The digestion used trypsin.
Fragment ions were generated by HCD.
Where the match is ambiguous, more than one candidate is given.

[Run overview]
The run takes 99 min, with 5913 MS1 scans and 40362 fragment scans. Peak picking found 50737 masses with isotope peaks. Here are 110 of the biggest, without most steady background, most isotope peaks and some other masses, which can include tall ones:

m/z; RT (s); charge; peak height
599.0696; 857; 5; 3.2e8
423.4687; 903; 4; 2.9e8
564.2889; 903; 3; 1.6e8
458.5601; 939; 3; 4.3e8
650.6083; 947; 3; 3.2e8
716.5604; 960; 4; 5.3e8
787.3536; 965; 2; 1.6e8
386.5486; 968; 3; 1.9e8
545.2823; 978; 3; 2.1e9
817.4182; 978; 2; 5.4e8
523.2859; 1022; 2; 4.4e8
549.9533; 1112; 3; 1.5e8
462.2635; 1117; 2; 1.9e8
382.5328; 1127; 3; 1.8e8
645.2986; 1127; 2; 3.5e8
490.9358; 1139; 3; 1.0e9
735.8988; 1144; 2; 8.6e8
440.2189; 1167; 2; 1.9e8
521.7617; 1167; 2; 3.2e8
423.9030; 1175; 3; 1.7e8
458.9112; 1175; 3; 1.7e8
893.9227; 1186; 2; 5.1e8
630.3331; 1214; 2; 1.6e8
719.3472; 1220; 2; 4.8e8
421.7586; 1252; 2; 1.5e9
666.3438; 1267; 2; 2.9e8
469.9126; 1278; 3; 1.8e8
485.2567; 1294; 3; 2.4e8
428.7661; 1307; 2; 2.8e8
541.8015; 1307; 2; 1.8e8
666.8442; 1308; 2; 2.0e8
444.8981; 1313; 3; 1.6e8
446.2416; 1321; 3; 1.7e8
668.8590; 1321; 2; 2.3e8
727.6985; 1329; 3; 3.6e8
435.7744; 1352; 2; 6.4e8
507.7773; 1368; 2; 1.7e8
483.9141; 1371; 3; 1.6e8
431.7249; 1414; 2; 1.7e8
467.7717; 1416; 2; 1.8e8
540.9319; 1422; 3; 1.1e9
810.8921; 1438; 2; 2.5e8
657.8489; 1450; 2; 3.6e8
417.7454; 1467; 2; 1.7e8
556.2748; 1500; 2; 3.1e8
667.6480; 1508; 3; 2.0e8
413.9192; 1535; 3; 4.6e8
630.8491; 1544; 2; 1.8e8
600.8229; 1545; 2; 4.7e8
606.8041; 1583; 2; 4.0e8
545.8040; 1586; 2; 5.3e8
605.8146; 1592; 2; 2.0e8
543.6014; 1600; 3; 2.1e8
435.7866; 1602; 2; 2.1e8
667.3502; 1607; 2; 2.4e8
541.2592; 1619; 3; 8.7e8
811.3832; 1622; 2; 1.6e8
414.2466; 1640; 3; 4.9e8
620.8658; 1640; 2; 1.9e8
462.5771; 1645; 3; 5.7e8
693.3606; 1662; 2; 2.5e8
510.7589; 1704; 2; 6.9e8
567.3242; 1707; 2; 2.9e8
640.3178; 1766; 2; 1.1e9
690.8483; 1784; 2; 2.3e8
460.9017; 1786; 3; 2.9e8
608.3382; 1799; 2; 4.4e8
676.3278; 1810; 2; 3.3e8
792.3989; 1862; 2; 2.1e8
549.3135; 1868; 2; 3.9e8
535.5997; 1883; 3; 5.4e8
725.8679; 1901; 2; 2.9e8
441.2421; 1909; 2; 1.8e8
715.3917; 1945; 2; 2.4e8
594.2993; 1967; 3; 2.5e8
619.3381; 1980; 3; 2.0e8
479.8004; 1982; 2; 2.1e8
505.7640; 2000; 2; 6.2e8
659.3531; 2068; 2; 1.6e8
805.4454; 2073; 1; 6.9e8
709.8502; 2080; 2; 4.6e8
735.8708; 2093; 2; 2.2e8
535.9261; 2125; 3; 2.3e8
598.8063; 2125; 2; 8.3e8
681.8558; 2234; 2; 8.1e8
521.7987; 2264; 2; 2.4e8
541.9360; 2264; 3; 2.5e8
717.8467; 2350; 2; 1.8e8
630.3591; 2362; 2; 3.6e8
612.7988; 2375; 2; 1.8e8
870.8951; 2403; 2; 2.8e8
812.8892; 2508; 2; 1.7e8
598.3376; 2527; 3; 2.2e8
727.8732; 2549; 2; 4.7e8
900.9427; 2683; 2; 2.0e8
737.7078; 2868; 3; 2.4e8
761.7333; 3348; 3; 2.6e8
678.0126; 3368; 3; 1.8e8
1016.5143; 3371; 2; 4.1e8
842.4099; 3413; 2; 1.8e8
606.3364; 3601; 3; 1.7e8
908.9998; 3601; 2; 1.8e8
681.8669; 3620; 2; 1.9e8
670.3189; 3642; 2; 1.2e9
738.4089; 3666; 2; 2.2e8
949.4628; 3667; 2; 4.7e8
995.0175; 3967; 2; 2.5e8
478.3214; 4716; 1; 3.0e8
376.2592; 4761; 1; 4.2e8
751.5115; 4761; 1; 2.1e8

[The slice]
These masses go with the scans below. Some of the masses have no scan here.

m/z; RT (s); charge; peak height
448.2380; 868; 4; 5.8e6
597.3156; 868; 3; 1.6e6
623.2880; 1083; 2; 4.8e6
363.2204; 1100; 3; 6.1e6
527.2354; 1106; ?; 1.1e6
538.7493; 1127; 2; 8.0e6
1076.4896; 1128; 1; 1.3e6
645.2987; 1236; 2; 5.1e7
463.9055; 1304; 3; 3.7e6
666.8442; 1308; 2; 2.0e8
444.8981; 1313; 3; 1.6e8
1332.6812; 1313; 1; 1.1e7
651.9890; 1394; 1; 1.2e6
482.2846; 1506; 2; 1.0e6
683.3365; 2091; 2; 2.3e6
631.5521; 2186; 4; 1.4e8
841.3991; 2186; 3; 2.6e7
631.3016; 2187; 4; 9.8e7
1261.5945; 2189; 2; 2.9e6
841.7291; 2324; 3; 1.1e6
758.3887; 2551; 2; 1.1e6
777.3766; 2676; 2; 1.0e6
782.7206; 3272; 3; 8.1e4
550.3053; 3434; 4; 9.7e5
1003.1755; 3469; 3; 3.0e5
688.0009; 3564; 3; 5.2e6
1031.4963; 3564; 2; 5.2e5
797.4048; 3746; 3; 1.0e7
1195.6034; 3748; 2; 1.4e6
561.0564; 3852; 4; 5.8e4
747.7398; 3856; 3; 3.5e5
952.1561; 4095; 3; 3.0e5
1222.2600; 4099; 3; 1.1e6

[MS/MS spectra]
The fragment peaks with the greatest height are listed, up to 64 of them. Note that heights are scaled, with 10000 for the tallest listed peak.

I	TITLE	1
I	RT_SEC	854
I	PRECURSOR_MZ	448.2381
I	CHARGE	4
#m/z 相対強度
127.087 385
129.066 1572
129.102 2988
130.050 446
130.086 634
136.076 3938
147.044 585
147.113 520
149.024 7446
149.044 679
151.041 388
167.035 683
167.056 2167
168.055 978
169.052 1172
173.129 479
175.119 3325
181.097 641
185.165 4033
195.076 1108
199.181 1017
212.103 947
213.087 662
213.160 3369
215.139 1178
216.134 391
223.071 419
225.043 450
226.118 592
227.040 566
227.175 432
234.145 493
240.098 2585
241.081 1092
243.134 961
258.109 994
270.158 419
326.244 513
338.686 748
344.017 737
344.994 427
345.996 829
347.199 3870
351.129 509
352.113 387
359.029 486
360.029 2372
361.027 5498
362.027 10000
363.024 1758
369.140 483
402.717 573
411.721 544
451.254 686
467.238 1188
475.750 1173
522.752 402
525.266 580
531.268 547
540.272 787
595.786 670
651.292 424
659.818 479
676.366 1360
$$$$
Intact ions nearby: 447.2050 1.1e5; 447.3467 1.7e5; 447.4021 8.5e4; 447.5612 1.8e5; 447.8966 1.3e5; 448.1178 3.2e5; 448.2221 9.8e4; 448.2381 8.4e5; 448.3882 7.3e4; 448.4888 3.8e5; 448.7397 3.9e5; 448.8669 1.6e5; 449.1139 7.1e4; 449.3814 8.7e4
Fragment annotation:
a(2)	185.17
y(5)^2	347.20
b(2)	213.16
y(1)	175.12
y(5)-17	676.37
y(7)-17^2	467.24
y(7)^2	475.75
y(8)^2	540.27
y(5)-17^2	338.69
y(3)-17	451.25
y(9)-17^2	595.79
y(6)-18^2	402.72
y(8)-18^2	531.27
y(6)^2	411.72
b(3)	326.24
y(10)-17^2	659.82
Likeliest peptide: VLLEQQEQEPQHRR [0.99]

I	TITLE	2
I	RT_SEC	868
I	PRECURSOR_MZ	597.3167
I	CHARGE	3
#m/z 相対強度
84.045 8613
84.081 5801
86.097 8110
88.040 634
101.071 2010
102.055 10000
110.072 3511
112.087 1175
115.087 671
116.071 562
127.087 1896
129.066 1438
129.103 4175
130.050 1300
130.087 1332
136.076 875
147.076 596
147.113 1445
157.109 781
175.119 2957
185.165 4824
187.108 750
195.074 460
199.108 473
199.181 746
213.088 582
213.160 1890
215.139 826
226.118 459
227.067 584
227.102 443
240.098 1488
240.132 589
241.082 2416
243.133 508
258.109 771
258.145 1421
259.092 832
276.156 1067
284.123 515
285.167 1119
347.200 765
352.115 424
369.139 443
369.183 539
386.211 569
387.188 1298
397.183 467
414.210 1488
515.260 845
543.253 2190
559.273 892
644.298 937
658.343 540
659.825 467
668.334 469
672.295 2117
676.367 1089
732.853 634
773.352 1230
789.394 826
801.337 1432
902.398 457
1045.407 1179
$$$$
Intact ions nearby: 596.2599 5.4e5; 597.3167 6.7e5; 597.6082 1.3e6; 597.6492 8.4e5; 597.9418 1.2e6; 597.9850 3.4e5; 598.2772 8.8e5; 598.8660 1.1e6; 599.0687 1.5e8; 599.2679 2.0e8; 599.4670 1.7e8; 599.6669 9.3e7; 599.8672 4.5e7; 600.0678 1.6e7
The same neutral mass as scan 1, in a different charge state and at about the same time. Shared peaks include scan 1's b(2), y(1) and y(5)^2.
Fragment annotation:
imm(E)	102.06
imm(E-18)	84.05
imm(L/I)	86.10
a(2)	185.17
imm(H)	110.07
y(1)	175.12
imm(Q)	101.07
b(2)	213.16
imm(R-17)	112.09
y(5)-17	676.37
y(12)^2	789.39
y(1)-18	157.11
y(5)^2	347.20
y(11)^2	732.85
y(10)^2	668.33
Likeliest peptide: VLLEQQEQEPQHRR [0.90]

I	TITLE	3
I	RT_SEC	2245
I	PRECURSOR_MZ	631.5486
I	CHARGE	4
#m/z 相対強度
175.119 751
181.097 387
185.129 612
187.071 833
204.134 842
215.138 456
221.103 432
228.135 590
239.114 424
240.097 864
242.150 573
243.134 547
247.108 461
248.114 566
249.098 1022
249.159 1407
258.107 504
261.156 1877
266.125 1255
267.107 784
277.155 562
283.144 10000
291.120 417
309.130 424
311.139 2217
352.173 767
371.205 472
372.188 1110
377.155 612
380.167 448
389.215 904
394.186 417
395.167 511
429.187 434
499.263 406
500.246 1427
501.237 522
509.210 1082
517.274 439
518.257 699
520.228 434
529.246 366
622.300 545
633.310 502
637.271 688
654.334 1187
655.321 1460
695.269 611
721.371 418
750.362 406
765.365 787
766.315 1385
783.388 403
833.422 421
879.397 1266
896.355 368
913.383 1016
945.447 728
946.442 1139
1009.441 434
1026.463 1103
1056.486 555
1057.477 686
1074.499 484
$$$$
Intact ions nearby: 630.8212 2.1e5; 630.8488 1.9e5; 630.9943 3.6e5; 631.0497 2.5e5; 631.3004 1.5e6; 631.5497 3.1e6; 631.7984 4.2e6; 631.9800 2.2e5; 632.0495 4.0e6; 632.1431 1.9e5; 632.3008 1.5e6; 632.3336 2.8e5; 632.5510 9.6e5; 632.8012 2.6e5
Fragment annotation:
a(2)	283.14
b(2)	311.14
y(3)	261.16
y(5)-17	500.25
int YL-28	249.16
int HQ	266.13
y(6)	654.33
y(8)	946.44
y(4)-17	372.19
int NHEQ	509.21
y(4)	389.22
int EQ-18	240.10
y(2)	204.13
y(9)-17	1057.48
int HEQ-18	377.16
int LA	185.13
int LQ	242.15
int YL	277.16
int HEQ	395.17
int EQ	258.11
y(9)	1074.50
y(4)-18	371.21
int AGNH	380.17
y(5)	517.27
int GNH	309.13
int HQQ	394.19
Likeliest peptide: FYLAGNHEQEFLQYQ[Deamidated]HQQGGK [0.70]; alternatively FYLAGNHEQEFLQYQHQ[Deamidated]QGGK [0.10]; alternatively none of these [0.20]
Same sequence; the site is what is uncertain.

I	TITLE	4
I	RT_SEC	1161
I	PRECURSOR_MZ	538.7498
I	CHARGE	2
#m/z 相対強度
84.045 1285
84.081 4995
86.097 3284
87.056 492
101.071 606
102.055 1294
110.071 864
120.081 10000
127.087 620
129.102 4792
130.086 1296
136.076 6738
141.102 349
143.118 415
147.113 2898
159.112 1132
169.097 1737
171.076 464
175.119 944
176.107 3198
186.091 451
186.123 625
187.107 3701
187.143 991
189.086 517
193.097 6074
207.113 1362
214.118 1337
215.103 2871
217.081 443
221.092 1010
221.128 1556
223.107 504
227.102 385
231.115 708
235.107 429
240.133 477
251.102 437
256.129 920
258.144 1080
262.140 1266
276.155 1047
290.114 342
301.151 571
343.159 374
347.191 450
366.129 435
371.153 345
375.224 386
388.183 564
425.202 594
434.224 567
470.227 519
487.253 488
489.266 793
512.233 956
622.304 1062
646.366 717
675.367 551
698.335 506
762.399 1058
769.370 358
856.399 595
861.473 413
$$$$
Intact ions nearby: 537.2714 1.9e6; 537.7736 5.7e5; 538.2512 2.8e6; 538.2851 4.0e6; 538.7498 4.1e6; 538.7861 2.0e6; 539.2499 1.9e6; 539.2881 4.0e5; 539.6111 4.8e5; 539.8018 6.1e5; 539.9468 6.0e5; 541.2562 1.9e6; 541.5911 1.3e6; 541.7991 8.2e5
Fragment annotation:
imm(F)	120.08
imm(Y)	136.08
a(2)	193.10
imm(K-17)	84.08
y(1)-18	129.10
y(1)	147.11
y(1)-17	130.09
imm(E)	102.06
imm(E-18)	84.05
y(2)-18	258.14
y(6)	622.30
y(2)	276.16
b(2)	221.09
y(8)	856.40
y(4)	434.22
y(3)	347.19
y(7)	769.37
b(3)-18	290.11
Likeliest peptide: GYSFSTSAEK [0.99]
Probably co-isolated: VDVSSVNVEK, 2+, precursor 538.28. Ions: b(2) 215.10, y(3) 375.22, y(4) 489.27, y(6) 675.37, y(7) 762.40

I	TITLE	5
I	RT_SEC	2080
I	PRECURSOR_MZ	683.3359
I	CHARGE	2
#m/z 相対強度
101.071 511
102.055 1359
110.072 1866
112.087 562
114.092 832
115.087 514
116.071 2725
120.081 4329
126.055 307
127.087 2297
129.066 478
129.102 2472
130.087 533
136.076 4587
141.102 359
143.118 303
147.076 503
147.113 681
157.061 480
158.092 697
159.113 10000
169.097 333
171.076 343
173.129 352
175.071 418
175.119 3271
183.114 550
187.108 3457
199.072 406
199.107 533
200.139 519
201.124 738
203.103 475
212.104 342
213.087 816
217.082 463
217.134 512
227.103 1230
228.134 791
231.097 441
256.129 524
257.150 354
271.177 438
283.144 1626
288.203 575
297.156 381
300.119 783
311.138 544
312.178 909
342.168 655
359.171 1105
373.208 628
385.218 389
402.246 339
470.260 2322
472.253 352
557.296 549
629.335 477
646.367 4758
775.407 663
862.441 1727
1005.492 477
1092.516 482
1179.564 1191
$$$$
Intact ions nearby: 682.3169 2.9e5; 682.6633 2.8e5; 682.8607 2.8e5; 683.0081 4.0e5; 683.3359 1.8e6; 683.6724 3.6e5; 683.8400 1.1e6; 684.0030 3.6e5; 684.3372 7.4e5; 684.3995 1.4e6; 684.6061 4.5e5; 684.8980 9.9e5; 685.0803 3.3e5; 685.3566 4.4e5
Fragment annotation:
a(2)	159.11
y(5)	646.37
imm(F)	120.08
b(2)	187.11
y(1)	175.12
y(7)	862.44
imm(E)	102.06
int EP	227.10
y(10)	1179.56
int PFN	359.17
int SE[Methyl]-18	213.09
int NL	228.13
y(1)-17	158.09
y(6)	775.41
y(2)	288.20
imm(R-17)	112.09
int EP-28	199.11
b(3)-18	256.13
int NL-28	200.14
int SS-28	147.08
int SS-18	157.06
y(5)-17	629.34
y(8)	1005.49
int SE[Methyl]-28	203.10
int SE	217.08
int SE[Methyl]	231.10
y(2)-17	271.18
int SS	175.07
int SE-18	199.07
y(3)-17	385.22
int PFNL	472.25
y(3)	402.25
b(2)-18	169.10
Likeliest peptide: SVSSE[Methyl]SEPFNLR [0.90]

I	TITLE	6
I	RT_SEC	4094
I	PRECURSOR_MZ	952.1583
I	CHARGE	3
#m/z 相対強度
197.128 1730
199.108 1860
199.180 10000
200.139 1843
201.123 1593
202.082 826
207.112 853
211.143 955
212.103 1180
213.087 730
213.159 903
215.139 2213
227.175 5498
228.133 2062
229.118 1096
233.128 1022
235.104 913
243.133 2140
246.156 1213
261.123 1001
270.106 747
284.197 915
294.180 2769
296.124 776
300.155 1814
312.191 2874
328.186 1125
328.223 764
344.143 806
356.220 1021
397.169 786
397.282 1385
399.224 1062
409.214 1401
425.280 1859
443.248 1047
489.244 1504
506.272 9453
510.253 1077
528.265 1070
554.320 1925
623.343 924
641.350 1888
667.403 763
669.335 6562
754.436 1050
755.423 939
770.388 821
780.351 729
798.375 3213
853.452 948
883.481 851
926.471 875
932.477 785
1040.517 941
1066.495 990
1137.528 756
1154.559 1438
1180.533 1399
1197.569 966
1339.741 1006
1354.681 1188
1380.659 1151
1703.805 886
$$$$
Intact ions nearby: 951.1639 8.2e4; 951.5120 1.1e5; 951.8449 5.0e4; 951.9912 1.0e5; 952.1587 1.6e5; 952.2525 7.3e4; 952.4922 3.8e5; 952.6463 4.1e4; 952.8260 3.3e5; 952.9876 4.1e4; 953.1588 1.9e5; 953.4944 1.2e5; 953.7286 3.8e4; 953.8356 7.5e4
Fragment annotation: none
Likeliest peptide: no reliable match

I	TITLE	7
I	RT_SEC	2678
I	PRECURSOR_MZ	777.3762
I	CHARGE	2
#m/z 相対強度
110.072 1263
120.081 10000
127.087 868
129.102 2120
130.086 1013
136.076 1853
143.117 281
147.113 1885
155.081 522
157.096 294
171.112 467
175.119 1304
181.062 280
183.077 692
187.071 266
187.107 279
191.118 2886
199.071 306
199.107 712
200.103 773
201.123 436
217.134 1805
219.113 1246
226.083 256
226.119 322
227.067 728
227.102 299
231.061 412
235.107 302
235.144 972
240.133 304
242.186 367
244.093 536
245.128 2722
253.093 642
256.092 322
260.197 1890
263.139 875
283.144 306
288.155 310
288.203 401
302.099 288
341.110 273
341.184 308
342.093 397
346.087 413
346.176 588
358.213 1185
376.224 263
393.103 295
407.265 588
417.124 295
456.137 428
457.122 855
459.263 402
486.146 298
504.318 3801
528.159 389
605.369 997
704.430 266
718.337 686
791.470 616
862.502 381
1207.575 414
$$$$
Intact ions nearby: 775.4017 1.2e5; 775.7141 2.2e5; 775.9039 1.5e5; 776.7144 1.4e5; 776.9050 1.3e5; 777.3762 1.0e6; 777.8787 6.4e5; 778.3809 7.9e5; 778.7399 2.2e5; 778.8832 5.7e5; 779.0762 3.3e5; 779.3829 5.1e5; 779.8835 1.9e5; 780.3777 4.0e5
Fragment annotation:
imm(F)	120.08
y(4)	504.32
a(2)	191.12
int PF	245.13
y(1)-18	129.10
y(2)	260.20
y(1)	147.11
int PF-28	217.13
b(2)	219.11
int PFL	358.21
y(1)-17	130.09
y(5)	605.37
int AQ	200.10
int TP	199.11
y(7)	791.47
int TPF	346.18
y(3)	407.27
int QD	244.09
int TP-28	171.11
int VT	201.12
y(11)	1207.58
int DDD	346.09
int DD	231.06
int TPFL	459.26
y(8)	862.50
y(2)-18	242.19
int SVT	288.16
int DDDA	417.12
int DDA	302.10
int SV	187.11
int DA	187.07
y(6)	704.43
Likeliest peptide: FAQDDDASVTPFLK [0.99]

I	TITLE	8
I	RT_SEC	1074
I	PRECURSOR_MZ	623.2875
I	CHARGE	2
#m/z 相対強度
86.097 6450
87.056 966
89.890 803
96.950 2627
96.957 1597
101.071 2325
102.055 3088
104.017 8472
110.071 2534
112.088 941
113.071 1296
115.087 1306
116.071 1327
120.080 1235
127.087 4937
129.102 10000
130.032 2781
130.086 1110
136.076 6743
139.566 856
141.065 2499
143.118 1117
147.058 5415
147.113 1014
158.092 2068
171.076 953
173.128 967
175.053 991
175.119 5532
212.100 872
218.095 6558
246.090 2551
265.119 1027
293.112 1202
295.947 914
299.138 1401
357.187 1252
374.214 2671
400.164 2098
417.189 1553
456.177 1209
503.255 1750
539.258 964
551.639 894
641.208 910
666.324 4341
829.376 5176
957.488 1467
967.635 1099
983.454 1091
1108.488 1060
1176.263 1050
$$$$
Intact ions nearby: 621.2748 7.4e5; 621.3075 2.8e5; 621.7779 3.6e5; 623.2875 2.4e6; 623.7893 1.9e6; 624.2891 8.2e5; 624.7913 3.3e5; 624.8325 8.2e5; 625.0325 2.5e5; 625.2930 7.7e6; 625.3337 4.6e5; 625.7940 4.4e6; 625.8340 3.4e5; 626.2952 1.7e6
Fragment annotation:
imm(Y)	136.08
y(1)	175.12
y(7)	829.38
y(6)	666.32
imm(E)	102.06
y(4)	374.21
imm(Q)	101.07
b(3)-17	400.16
y(1)-17	158.09
y(5)	503.26
b(3)	417.19
y(8)	957.49
y(4)-17	357.19
int YYE	456.18
imm(R-17)	112.09
Likeliest peptide: C[Carbamidomethyl]QKYYEAGAR [0.95]

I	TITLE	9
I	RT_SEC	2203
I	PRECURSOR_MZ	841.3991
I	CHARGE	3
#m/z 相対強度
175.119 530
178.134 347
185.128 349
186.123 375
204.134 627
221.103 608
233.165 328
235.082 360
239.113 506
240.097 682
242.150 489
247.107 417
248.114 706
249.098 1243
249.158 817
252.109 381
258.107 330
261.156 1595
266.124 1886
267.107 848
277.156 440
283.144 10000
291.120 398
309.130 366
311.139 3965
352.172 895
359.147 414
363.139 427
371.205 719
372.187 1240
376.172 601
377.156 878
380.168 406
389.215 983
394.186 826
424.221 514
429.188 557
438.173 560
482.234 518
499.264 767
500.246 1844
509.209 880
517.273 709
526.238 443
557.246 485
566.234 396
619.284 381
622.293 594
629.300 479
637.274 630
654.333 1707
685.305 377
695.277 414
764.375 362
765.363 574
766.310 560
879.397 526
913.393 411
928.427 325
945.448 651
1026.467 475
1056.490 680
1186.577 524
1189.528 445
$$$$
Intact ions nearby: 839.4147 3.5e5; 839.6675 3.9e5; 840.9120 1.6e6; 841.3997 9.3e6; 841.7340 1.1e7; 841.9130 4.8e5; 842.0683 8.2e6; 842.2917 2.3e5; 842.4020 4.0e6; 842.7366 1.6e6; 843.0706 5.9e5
Fragment annotation:
a(2)	283.14
b(2)	311.14
int QH	266.12
y(5)-17	500.25
y(6)	654.33
y(3)	261.16
int HE-18	249.10
y(4)-17	372.19
y(4)	389.22
int NHEQ	509.21
int HE	267.11
int QHQ	394.19
int YL-28	249.16
y(4)-18	371.21
y(5)	517.27
int EQ-18	240.10
y(9)-17	1056.49
y(8)	945.45
y(2)	204.13
y(7)-17	765.36
int GNHE	438.17
int YQH	429.19
b(3)	424.22
int HE-28	239.11
int LQ	242.15
int QYQH	557.25
b(10)	1189.53
int YL	277.16
int AGNH	380.17
int NH	252.11
y(2)-18	186.12
int GNH	309.13
int LA	185.13
int EQ	258.11
y(8)-17	928.43
Likeliest peptide: FYLAGNHEQEFLQYQHQQGGK [0.99]

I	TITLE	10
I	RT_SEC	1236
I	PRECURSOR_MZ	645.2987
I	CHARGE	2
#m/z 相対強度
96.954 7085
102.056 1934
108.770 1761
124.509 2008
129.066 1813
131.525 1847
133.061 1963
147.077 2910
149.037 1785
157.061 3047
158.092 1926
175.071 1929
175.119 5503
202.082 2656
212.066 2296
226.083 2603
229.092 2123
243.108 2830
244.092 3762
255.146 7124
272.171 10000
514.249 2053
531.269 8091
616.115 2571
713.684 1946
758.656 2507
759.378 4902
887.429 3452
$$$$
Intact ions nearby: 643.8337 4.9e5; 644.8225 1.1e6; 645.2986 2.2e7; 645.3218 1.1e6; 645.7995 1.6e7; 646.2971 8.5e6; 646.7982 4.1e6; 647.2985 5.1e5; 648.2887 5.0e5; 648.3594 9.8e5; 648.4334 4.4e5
Fragment annotation:
y(2)	272.17
y(4)	531.27
y(2)-17	255.15
y(1)	175.12
y(6)	759.38
int DQ	244.09
b(2)-18	157.06
a(2)	147.08
int NQ	243.11
int SN	202.08
int NN	229.09
b(2)	175.07
y(1)-17	158.09
Likeliest peptide: SSNNQLDQMPR [0.99]

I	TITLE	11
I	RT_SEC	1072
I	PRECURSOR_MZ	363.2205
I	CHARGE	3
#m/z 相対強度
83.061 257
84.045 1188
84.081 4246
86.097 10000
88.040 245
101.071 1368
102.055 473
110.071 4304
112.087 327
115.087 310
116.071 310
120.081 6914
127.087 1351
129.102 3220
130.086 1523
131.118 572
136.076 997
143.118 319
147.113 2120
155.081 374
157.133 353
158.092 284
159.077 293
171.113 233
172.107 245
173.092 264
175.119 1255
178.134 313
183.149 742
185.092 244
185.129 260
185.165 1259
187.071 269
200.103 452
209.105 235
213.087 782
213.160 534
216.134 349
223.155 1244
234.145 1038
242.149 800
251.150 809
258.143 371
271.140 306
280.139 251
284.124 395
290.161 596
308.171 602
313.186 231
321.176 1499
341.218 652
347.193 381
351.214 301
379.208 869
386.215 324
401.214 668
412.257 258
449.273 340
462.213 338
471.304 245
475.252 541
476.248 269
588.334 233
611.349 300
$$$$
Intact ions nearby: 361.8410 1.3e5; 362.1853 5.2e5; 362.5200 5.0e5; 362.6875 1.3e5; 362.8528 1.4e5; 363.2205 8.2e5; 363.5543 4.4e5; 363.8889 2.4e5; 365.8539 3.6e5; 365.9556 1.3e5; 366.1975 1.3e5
Fragment annotation: none
Likeliest peptide: no peptide assigned

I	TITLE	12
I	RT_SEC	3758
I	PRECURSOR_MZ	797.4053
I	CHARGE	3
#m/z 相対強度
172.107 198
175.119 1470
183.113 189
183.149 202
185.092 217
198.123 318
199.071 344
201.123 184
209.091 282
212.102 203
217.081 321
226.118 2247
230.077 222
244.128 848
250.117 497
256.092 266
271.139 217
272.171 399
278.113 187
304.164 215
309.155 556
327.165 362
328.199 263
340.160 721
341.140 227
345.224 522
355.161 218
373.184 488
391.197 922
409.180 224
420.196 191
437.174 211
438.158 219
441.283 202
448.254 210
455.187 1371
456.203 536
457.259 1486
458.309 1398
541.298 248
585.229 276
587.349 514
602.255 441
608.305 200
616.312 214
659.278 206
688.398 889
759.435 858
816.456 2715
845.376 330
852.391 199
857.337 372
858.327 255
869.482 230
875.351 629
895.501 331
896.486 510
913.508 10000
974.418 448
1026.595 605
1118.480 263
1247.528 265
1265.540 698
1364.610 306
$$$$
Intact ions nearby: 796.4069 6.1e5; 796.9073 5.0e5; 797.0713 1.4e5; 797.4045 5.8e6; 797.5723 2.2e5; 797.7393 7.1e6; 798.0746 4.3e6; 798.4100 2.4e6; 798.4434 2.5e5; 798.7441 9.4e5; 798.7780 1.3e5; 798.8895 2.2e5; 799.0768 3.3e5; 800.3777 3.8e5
Fragment annotation:
y(9)	913.51
y(8)	816.46
b(2)-18	226.12
y(9)^2	457.26
y(1)	175.12
y(4)	458.31
int PGAND	455.19
b(3)	391.20
y(6)	688.40
y(7)	759.44
b(2)	244.13
int PGAN	340.16
b(12)	1265.54
y(10)	1026.60
y(3)	345.22
y(5)	587.35
y(9)-17	896.49
b(3)-18	373.18
int PGANDF	602.26
int PGAT	327.17
int SE-18	199.07
y(9)-18	895.50
b(8)	845.38
int SE	217.08
b(13)	1364.61
b(12)-18	1247.53
y(3)-17	328.20
b(11)-18	1118.48
int ND	230.08
b(6)	616.31
y(9)-18^2	448.25
y(4)-17	441.28
Likeliest peptide: DKFPGANDFGSEVIPGATELGLR [0.99]

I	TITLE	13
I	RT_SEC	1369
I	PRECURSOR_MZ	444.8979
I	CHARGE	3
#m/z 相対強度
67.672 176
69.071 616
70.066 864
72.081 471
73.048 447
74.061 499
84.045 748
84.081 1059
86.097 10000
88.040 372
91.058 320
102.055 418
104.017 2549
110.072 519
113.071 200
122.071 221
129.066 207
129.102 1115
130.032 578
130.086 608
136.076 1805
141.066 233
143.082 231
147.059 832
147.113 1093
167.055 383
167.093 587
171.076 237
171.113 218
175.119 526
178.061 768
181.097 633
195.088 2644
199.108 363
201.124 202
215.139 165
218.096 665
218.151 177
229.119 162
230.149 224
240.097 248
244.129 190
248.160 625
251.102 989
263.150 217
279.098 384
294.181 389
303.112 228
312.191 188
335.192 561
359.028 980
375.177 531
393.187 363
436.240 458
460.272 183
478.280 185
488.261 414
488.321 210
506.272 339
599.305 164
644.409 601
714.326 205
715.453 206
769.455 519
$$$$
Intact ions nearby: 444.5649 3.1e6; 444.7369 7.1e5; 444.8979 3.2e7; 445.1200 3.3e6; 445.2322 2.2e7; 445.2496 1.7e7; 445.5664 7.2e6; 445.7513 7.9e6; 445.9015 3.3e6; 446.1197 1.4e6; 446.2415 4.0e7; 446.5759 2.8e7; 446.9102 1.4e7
Fragment annotation:
imm(L/I)	86.10
b(2)	195.09
imm(Y)	136.08
y(1)-18	129.10
y(1)	147.11
imm(K-17)	84.08
int DY-28	251.10
imm(P)	70.07
int PT-18	181.10
y(2)	248.16
y(1)-17	130.09
a(2)	167.09
y(3)	335.19
b(4)-18	375.18
imm(H)	110.07
y(1)^2	74.06
y(4)	436.24
b(5)-18	488.26
int PTL-18	294.18
int DY	279.10
imm(D)	88.04
int PT	199.11
b(4)	393.19
b(5)	506.27
y(2)-18	230.15
int PT-28	171.11
y(6)	714.33
int ID-28	201.12
int PTL	312.19
a(5)	478.28
int TL	215.14
y(5)	599.31
int ID	229.12
Likeliest peptide: GHPTLIDYTSTK [0.99]

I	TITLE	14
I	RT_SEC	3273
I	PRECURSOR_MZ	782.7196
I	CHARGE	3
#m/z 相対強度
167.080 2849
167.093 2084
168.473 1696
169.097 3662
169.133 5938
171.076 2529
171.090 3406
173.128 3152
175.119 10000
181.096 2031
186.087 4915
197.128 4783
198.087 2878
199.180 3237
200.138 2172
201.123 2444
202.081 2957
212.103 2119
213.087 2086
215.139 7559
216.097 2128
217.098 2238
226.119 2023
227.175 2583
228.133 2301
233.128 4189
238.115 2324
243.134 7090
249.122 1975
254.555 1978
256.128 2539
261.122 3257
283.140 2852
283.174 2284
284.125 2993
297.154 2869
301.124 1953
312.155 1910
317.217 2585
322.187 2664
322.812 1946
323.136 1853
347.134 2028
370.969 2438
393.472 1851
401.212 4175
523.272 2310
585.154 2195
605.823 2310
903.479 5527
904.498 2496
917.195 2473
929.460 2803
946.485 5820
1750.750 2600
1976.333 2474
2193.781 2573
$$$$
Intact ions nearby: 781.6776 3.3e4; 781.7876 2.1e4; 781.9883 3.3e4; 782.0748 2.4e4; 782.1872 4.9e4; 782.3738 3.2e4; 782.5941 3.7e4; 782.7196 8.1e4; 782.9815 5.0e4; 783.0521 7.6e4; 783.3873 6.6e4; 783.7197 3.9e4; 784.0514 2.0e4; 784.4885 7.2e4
Fragment annotation: none
Likeliest peptide: unidentified

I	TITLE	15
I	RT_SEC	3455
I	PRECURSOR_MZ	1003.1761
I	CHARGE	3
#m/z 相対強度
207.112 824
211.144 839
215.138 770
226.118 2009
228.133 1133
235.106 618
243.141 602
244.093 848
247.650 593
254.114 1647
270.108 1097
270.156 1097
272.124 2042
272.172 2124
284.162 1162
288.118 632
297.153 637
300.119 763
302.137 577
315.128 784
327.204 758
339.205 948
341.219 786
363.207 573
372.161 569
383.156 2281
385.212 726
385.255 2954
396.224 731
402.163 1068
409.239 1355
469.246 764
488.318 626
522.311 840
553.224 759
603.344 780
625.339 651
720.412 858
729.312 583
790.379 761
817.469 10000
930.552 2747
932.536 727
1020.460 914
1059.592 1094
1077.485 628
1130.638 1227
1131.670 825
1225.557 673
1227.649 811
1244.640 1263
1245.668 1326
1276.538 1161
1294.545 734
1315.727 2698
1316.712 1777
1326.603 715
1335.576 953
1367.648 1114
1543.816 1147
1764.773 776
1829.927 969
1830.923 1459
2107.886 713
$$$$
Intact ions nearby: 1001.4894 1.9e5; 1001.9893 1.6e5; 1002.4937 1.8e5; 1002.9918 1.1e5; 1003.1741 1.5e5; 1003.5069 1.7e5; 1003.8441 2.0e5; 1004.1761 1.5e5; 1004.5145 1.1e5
Fragment annotation:
y(7)	817.47
y(3)	385.26
y(8)	930.55
y(12)	1315.73
b(4)-18	383.16
b(3)	272.12
b(3)-18	254.11
y(17)+i	1830.92
y(7)^2	409.24
y(10)	1130.64
y(14)	1543.82
int AES-18	270.11
y(9)	1059.59
int SAQD	402.16
y(17)	1829.93
y(6)	720.41
int QD	244.09
y(4)	522.31
int LP	211.14
int AY-28	207.11
y(11)-17	1227.65
int AQD	315.13
int TL	215.14
b(15)^2	790.38
int AES	288.12
int AY	235.11
Likeliest peptide: EAAESTLAAYK[Carbamyl]SAQDIANAELPPTHPIR [0.35]; alternatively none of these [0.65]

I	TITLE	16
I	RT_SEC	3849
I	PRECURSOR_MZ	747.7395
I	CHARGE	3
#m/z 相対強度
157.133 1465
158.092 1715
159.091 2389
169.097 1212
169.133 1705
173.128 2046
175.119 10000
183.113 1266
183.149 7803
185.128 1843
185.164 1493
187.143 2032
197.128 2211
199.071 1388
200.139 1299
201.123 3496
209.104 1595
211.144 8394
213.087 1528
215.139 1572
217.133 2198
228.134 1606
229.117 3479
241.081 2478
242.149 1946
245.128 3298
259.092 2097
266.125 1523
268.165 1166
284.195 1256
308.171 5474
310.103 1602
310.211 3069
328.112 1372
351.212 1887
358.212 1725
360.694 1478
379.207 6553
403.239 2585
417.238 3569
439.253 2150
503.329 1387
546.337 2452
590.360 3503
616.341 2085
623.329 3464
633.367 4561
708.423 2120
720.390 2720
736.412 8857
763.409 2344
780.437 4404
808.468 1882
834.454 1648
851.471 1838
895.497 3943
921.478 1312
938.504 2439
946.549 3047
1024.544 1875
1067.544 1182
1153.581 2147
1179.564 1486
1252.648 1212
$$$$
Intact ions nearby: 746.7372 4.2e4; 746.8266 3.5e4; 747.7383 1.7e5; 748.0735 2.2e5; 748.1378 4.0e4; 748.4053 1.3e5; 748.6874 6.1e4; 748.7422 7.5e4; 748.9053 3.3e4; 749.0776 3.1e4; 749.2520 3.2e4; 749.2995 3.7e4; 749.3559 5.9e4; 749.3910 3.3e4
Fragment annotation:
y(1)	175.12
b(7)	736.41
int IP	211.14
int IP-28	183.15
b(4)	379.21
b(3)	308.17
y(5)	633.37
y(6)	780.44
b(8)^2	417.24
int SL	201.12
int VE	229.12
b(6)	623.33
int PF	245.13
int PLV	310.21
b(9)	946.55
int EE-18	241.08
y(4)	546.34
y(8)	938.50
y(6)-17	763.41
int PF-28	217.13
int PLVE	439.25
int EE	259.09
y(5)-17	616.34
int SL-28	173.13
a(4)	351.21
y(7)	851.47
int PFI	358.21
y(1)-17	158.09
int HA	209.10
int GHA	266.13
y(10)-17	1179.56
y(8)-17	921.48
int SL-18	183.11
int AP	169.10
y(9)	1067.54
Likeliest peptide: LGHAPFIPLVEESAFSSLK[Carbamyl]R [0.90]

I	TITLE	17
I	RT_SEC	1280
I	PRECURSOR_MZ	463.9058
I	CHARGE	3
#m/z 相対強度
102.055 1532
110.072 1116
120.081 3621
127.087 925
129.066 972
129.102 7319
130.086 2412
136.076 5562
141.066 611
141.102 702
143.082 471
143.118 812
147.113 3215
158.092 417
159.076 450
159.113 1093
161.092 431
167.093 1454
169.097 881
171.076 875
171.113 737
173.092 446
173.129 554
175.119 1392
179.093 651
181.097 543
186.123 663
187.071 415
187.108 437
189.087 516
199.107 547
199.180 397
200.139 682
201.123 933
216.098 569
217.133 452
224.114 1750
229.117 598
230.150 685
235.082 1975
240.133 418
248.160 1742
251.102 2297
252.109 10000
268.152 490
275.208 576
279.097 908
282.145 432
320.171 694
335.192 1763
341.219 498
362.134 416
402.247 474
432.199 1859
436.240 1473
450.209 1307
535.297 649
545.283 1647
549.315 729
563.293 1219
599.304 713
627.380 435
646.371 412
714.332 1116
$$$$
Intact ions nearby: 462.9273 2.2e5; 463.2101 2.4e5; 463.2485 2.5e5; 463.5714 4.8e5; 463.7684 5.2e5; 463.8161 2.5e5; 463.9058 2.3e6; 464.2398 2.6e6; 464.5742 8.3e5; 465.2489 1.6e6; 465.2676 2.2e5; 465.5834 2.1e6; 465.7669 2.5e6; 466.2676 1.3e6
Against scan 13, the neutral mass is about 57.02 Da heavier. Shared peaks include that scan's y(1), y(2), y(3), y(4), y(5) and y(6). Shifted by that mass: that scan's b(2) to 252.11, b(4) to 450.21, b(5) to 563.29.
Fragment annotation:
b(2)	252.11
y(1)-18	129.10
imm(Y)	136.08
y(1)	147.11
y(1)-17	130.09
int DY-28	251.10
b(4)-18	432.20
y(3)	335.19
a(2)	224.11
y(2)	248.16
b(5)-18	545.28
y(4)	436.24
b(4)	450.21
b(5)	563.29
y(6)	714.33
imm(H)	110.07
int ID-28	201.12
int DY	279.10
int TS-18	171.08
int PT-28	171.11
y(5)	599.30
y(2)-18	230.15
a(5)	535.30
int ID	229.12
int PT	199.11
int PT-18	181.10
int TS	189.09
int TS-28	161.09
Likeliest peptide: [Carbamidomethyl]-GHPTLIDYTSTK [0.55]; alternatively GH[Carbamidomethyl]PTLIDYTSTK [0.20]; alternatively none of these [0.25]
Same sequence; the site is what is uncertain.

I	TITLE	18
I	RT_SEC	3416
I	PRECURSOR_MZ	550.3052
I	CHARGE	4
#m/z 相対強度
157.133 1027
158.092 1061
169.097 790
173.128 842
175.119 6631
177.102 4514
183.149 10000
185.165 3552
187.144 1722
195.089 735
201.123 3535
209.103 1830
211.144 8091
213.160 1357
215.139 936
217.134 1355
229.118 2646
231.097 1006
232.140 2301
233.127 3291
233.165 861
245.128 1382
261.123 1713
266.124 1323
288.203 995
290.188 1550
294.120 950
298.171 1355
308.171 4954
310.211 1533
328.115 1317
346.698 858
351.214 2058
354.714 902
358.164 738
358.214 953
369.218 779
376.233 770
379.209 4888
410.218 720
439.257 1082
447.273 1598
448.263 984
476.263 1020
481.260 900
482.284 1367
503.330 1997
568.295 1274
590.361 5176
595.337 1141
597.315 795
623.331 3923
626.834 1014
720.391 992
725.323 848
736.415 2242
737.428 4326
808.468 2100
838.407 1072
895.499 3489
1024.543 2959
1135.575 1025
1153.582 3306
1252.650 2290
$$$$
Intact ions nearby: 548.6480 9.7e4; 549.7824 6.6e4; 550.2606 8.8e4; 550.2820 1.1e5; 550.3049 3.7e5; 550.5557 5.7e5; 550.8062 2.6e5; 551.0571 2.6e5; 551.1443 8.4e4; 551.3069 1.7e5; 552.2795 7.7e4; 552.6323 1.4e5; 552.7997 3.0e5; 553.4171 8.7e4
Compared with scan 16, this peptide measures about 43.00 Da lighter. Recurring here: that scan's b(3), b(4), b(6), b(7) and y(1). Shifted by that mass: scan 16's y(4) to 503.33, y(5) to 590.36, y(6) to 737.43, y(7) to 808.47, y(8) to 895.50.
Fragment annotation:
int IP-28	183.15
int IP	211.14
y(1)	175.12
y(5)	590.36
b(3)	308.17
b(4)	379.21
y(6)	737.43
b(6)	623.33
int LV-28	185.17
int SL	201.12
y(8)	895.50
y(10)	1153.58
y(9)	1024.54
int VE	229.12
y(11)	1252.65
b(7)	736.42
y(7)	808.47
a(4)	351.21
y(4)	503.33
int HA	209.10
int PLV	310.21
int PF	245.13
int LV	213.16
int PF-28	217.13
int GHA	266.12
y(10)-18^2	568.30
a(6)	595.34
int PLVE	439.26
y(1)-17	158.09
y(10)-18	1135.58
b(5)	476.26
y(11)^2	626.83
int PFI	358.21
int SL-28	173.13
int AP	169.10
y(6)^2	369.22
int VEE	358.16
int GH	195.09
Likeliest peptide: LGHAPFIPLVEESAFSSLKR [0.99]

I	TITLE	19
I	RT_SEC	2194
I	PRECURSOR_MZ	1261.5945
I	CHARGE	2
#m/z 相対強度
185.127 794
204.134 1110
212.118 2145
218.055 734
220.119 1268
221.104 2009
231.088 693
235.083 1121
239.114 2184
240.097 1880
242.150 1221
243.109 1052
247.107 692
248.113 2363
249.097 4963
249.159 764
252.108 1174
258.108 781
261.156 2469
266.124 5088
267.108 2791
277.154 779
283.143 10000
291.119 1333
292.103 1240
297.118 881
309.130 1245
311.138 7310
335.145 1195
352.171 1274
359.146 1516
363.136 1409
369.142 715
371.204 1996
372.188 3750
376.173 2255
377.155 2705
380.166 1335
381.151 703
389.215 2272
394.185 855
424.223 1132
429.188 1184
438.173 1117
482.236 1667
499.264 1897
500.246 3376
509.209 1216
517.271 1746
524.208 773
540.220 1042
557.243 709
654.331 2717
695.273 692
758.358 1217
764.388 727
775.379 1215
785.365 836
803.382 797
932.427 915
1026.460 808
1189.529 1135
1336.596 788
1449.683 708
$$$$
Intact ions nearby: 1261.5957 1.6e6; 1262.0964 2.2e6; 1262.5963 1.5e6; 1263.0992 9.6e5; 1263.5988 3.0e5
The same neutral mass as scan 9, in a different charge state and at about the same time. The peaks in common include scan 9's b(2), b(3), b(10), y(2), y(3), y(4), y(5) and y(6).
Fragment annotation:
a(2)	283.14
b(2)	311.14
y(4)-17	372.19
y(5)-17	500.25
y(6)	654.33
y(3)	261.16
y(4)	389.22
y(4)-18	371.20
y(5)	517.27
int AGNH	380.17
int GNH	309.13
int LAG	242.15
int NHEQ	509.21
int YQH	429.19
b(10)	1189.53
b(3)	424.22
int GNHE	438.17
y(2)	204.13
int AGN	243.11
b(8)	932.43
int QHQ	394.19
b(7)-18	785.37
b(7)	803.38
b(11)	1336.60
int HEQE	524.21
int QYQH	557.24
b(12)	1449.68
int NHE	381.15
Likeliest peptide: FYLAGNHEQEFLQYQHQQGGK [0.99]

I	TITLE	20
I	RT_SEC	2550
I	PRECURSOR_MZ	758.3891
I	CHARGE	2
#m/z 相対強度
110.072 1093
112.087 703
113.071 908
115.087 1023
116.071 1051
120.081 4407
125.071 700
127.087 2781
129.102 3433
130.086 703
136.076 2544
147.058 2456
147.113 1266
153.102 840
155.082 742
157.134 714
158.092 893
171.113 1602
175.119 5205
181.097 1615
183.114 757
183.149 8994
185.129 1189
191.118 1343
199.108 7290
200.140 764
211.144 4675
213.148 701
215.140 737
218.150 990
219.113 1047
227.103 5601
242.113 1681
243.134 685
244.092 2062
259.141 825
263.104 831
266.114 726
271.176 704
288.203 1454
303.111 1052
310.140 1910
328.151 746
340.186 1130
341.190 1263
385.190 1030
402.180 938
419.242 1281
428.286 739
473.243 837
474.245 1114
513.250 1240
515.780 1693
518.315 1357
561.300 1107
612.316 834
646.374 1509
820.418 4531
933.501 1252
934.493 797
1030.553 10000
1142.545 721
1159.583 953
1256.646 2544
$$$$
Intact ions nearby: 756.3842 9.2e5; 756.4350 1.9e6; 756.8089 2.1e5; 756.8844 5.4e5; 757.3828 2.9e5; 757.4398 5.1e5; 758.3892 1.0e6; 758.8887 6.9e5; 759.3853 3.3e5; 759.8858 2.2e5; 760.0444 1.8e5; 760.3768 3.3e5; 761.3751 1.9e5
Fragment annotation:
y(8)	1030.55
y(1)	175.12
y(6)	820.42
y(10)	1256.65
int TPE-18	310.14
y(8)^2	515.78
b(3)-18	242.11
y(5)	646.37
y(2)	288.20
y(4)	518.32
y(3)	419.24
y(7)	933.50
int PLC[Propionamide]Q	513.25
int EPL	340.19
int PLC[Propionamide]	385.19
y(9)	1159.58
int C[Propionamide]QV	402.18
y(1)-17	158.09
int PLC[Propionamide]QV	612.32
int TPE	328.15
y(2)-17	271.18
imm(R-17)	112.09
Likeliest peptide: ASTPEPLC[Propionamide]QVMLR [0.90]

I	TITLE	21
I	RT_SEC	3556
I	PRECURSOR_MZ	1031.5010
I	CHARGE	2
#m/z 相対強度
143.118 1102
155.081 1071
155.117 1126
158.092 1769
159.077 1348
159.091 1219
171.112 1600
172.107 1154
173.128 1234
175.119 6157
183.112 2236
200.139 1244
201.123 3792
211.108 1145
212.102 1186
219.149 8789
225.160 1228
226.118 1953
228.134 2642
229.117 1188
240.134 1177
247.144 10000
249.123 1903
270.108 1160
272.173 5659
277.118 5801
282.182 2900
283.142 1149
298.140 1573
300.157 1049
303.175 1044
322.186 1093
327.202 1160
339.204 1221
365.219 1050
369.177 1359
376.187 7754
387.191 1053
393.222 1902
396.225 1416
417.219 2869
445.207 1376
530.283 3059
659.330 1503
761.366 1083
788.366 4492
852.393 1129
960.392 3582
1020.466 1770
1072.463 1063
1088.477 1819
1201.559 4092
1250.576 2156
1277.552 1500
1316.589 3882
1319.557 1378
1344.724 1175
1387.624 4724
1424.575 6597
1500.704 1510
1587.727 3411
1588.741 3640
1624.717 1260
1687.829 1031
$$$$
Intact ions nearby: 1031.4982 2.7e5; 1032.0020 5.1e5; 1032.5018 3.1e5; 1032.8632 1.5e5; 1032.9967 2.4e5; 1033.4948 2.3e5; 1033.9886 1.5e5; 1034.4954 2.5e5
Fragment annotation:
b(2)	247.14
a(2)	219.15
b(3)	376.19
y(1)	175.12
int FE	277.12
y(12)	1387.62
y(6)	788.37
y(10)	1201.56
y(11)	1316.59
int SL	201.12
y(14)+i	1588.74
y(14)	1587.73
y(4)	530.28
int SL-18	183.11
int FE-28	249.12
y(3)	393.22
y(9)	1088.48
y(1)-17	158.09
y(13)	1500.70
y(5)	659.33
int SL-28	173.13
int EV	229.12
int EV-18	211.11
y(2)	322.19
int LAD	300.16
Likeliest peptide: VFEVSLADLQGDEEHAFR [0.99]

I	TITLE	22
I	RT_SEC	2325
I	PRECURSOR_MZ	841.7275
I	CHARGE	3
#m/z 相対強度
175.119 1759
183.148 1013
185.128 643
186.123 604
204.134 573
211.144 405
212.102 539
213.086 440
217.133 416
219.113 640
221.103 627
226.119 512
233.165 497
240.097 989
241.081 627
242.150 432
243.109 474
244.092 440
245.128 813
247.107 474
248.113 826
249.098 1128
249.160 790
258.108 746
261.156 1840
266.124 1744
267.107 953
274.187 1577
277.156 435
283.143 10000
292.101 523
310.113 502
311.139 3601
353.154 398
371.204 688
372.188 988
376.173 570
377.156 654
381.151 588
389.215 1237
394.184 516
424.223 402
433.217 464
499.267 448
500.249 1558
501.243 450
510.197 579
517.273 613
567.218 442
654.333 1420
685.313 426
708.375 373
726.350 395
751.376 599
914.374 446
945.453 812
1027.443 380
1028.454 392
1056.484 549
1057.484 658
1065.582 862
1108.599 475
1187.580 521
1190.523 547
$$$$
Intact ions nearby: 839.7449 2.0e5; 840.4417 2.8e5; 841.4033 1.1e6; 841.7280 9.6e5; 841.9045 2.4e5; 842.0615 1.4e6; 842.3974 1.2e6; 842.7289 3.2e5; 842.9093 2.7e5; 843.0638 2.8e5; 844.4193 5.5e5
Fragment annotation:
a(2)	283.14
b(2)	311.14
y(3)	261.16
int QH	266.12
y(5)-17	500.25
y(6)	654.33
y(4)	389.22
int HE-18	249.10
int EQ-18	240.10
y(4)-17	372.19
int HE	267.11
y(8)	945.45
int YL-28	249.16
int EQ	258.11
y(4)-18	371.20
int LA	185.13
y(5)	517.27
y(2)-18	186.12
int NHE	381.15
y(2)	204.13
y(10)	1187.58
int QHQ	394.18
int AGN	243.11
int YL	277.16
int LAG	242.15
b(3)	424.22
Likeliest peptide: FYLAGNHEQEFLQ[Deamidated]YQHQQGGK [0.50]; alternatively FYLAGN[Deamidated]HEQEFLQYQHQQGGK [0.20]; alternatively FYLAGNHEQ[Deamidated]EFLQYQHQQGGK [0.10]; alternatively none of these [0.20]
Same sequence; the site is what is uncertain.

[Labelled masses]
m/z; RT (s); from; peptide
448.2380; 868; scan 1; VLLEQQEQEPQHRR
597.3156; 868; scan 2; VLLEQQEQEPQHRR
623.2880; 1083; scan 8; C[Carbamidomethyl]QKYYEAGAR
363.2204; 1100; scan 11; not assigned
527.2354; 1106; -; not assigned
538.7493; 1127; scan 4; GYSFSTSAEK
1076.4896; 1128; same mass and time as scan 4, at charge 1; GYSFSTSAEK
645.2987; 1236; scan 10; SSNNQLDQMPR
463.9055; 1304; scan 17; [Carbamidomethyl]-GHPTLIDYTSTK (uncertain)
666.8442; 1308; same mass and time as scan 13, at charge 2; GHPTLIDYTSTK
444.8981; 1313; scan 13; GHPTLIDYTSTK
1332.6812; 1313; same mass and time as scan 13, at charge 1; GHPTLIDYTSTK
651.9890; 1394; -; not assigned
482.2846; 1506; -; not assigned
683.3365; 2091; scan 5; SVSSE[Methyl]SEPFNLR
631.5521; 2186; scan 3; FYLAGNHEQEFLQYQ[Deamidated]HQQGGK (site uncertain)
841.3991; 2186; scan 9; FYLAGNHEQEFLQYQHQQGGK
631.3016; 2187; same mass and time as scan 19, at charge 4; FYLAGNHEQEFLQYQHQQGGK
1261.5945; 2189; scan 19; FYLAGNHEQEFLQYQHQQGGK
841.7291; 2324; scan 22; FYLAGNHEQEFLQ[Deamidated]YQHQQGGK (site uncertain)
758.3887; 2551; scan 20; ASTPEPLC[Propionamide]QVMLR
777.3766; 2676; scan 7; FAQDDDASVTPFLK
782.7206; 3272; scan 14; not assigned
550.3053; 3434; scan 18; LGHAPFIPLVEESAFSSLKR
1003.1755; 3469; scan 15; EAAESTLAAYK[Carbamyl]SAQDIANAELPPTHPIR (only a guess)
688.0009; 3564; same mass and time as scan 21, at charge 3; VFEVSLADLQGDEEHAFR
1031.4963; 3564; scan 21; VFEVSLADLQGDEEHAFR
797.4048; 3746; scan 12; DKFPGANDFGSEVIPGATELGLR
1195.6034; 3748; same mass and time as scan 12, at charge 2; DKFPGANDFGSEVIPGATELGLR
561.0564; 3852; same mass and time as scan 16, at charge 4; LGHAPFIPLVEESAFSSLK[Carbamyl]R
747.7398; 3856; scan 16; LGHAPFIPLVEESAFSSLK[Carbamyl]R
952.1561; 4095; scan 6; not assigned
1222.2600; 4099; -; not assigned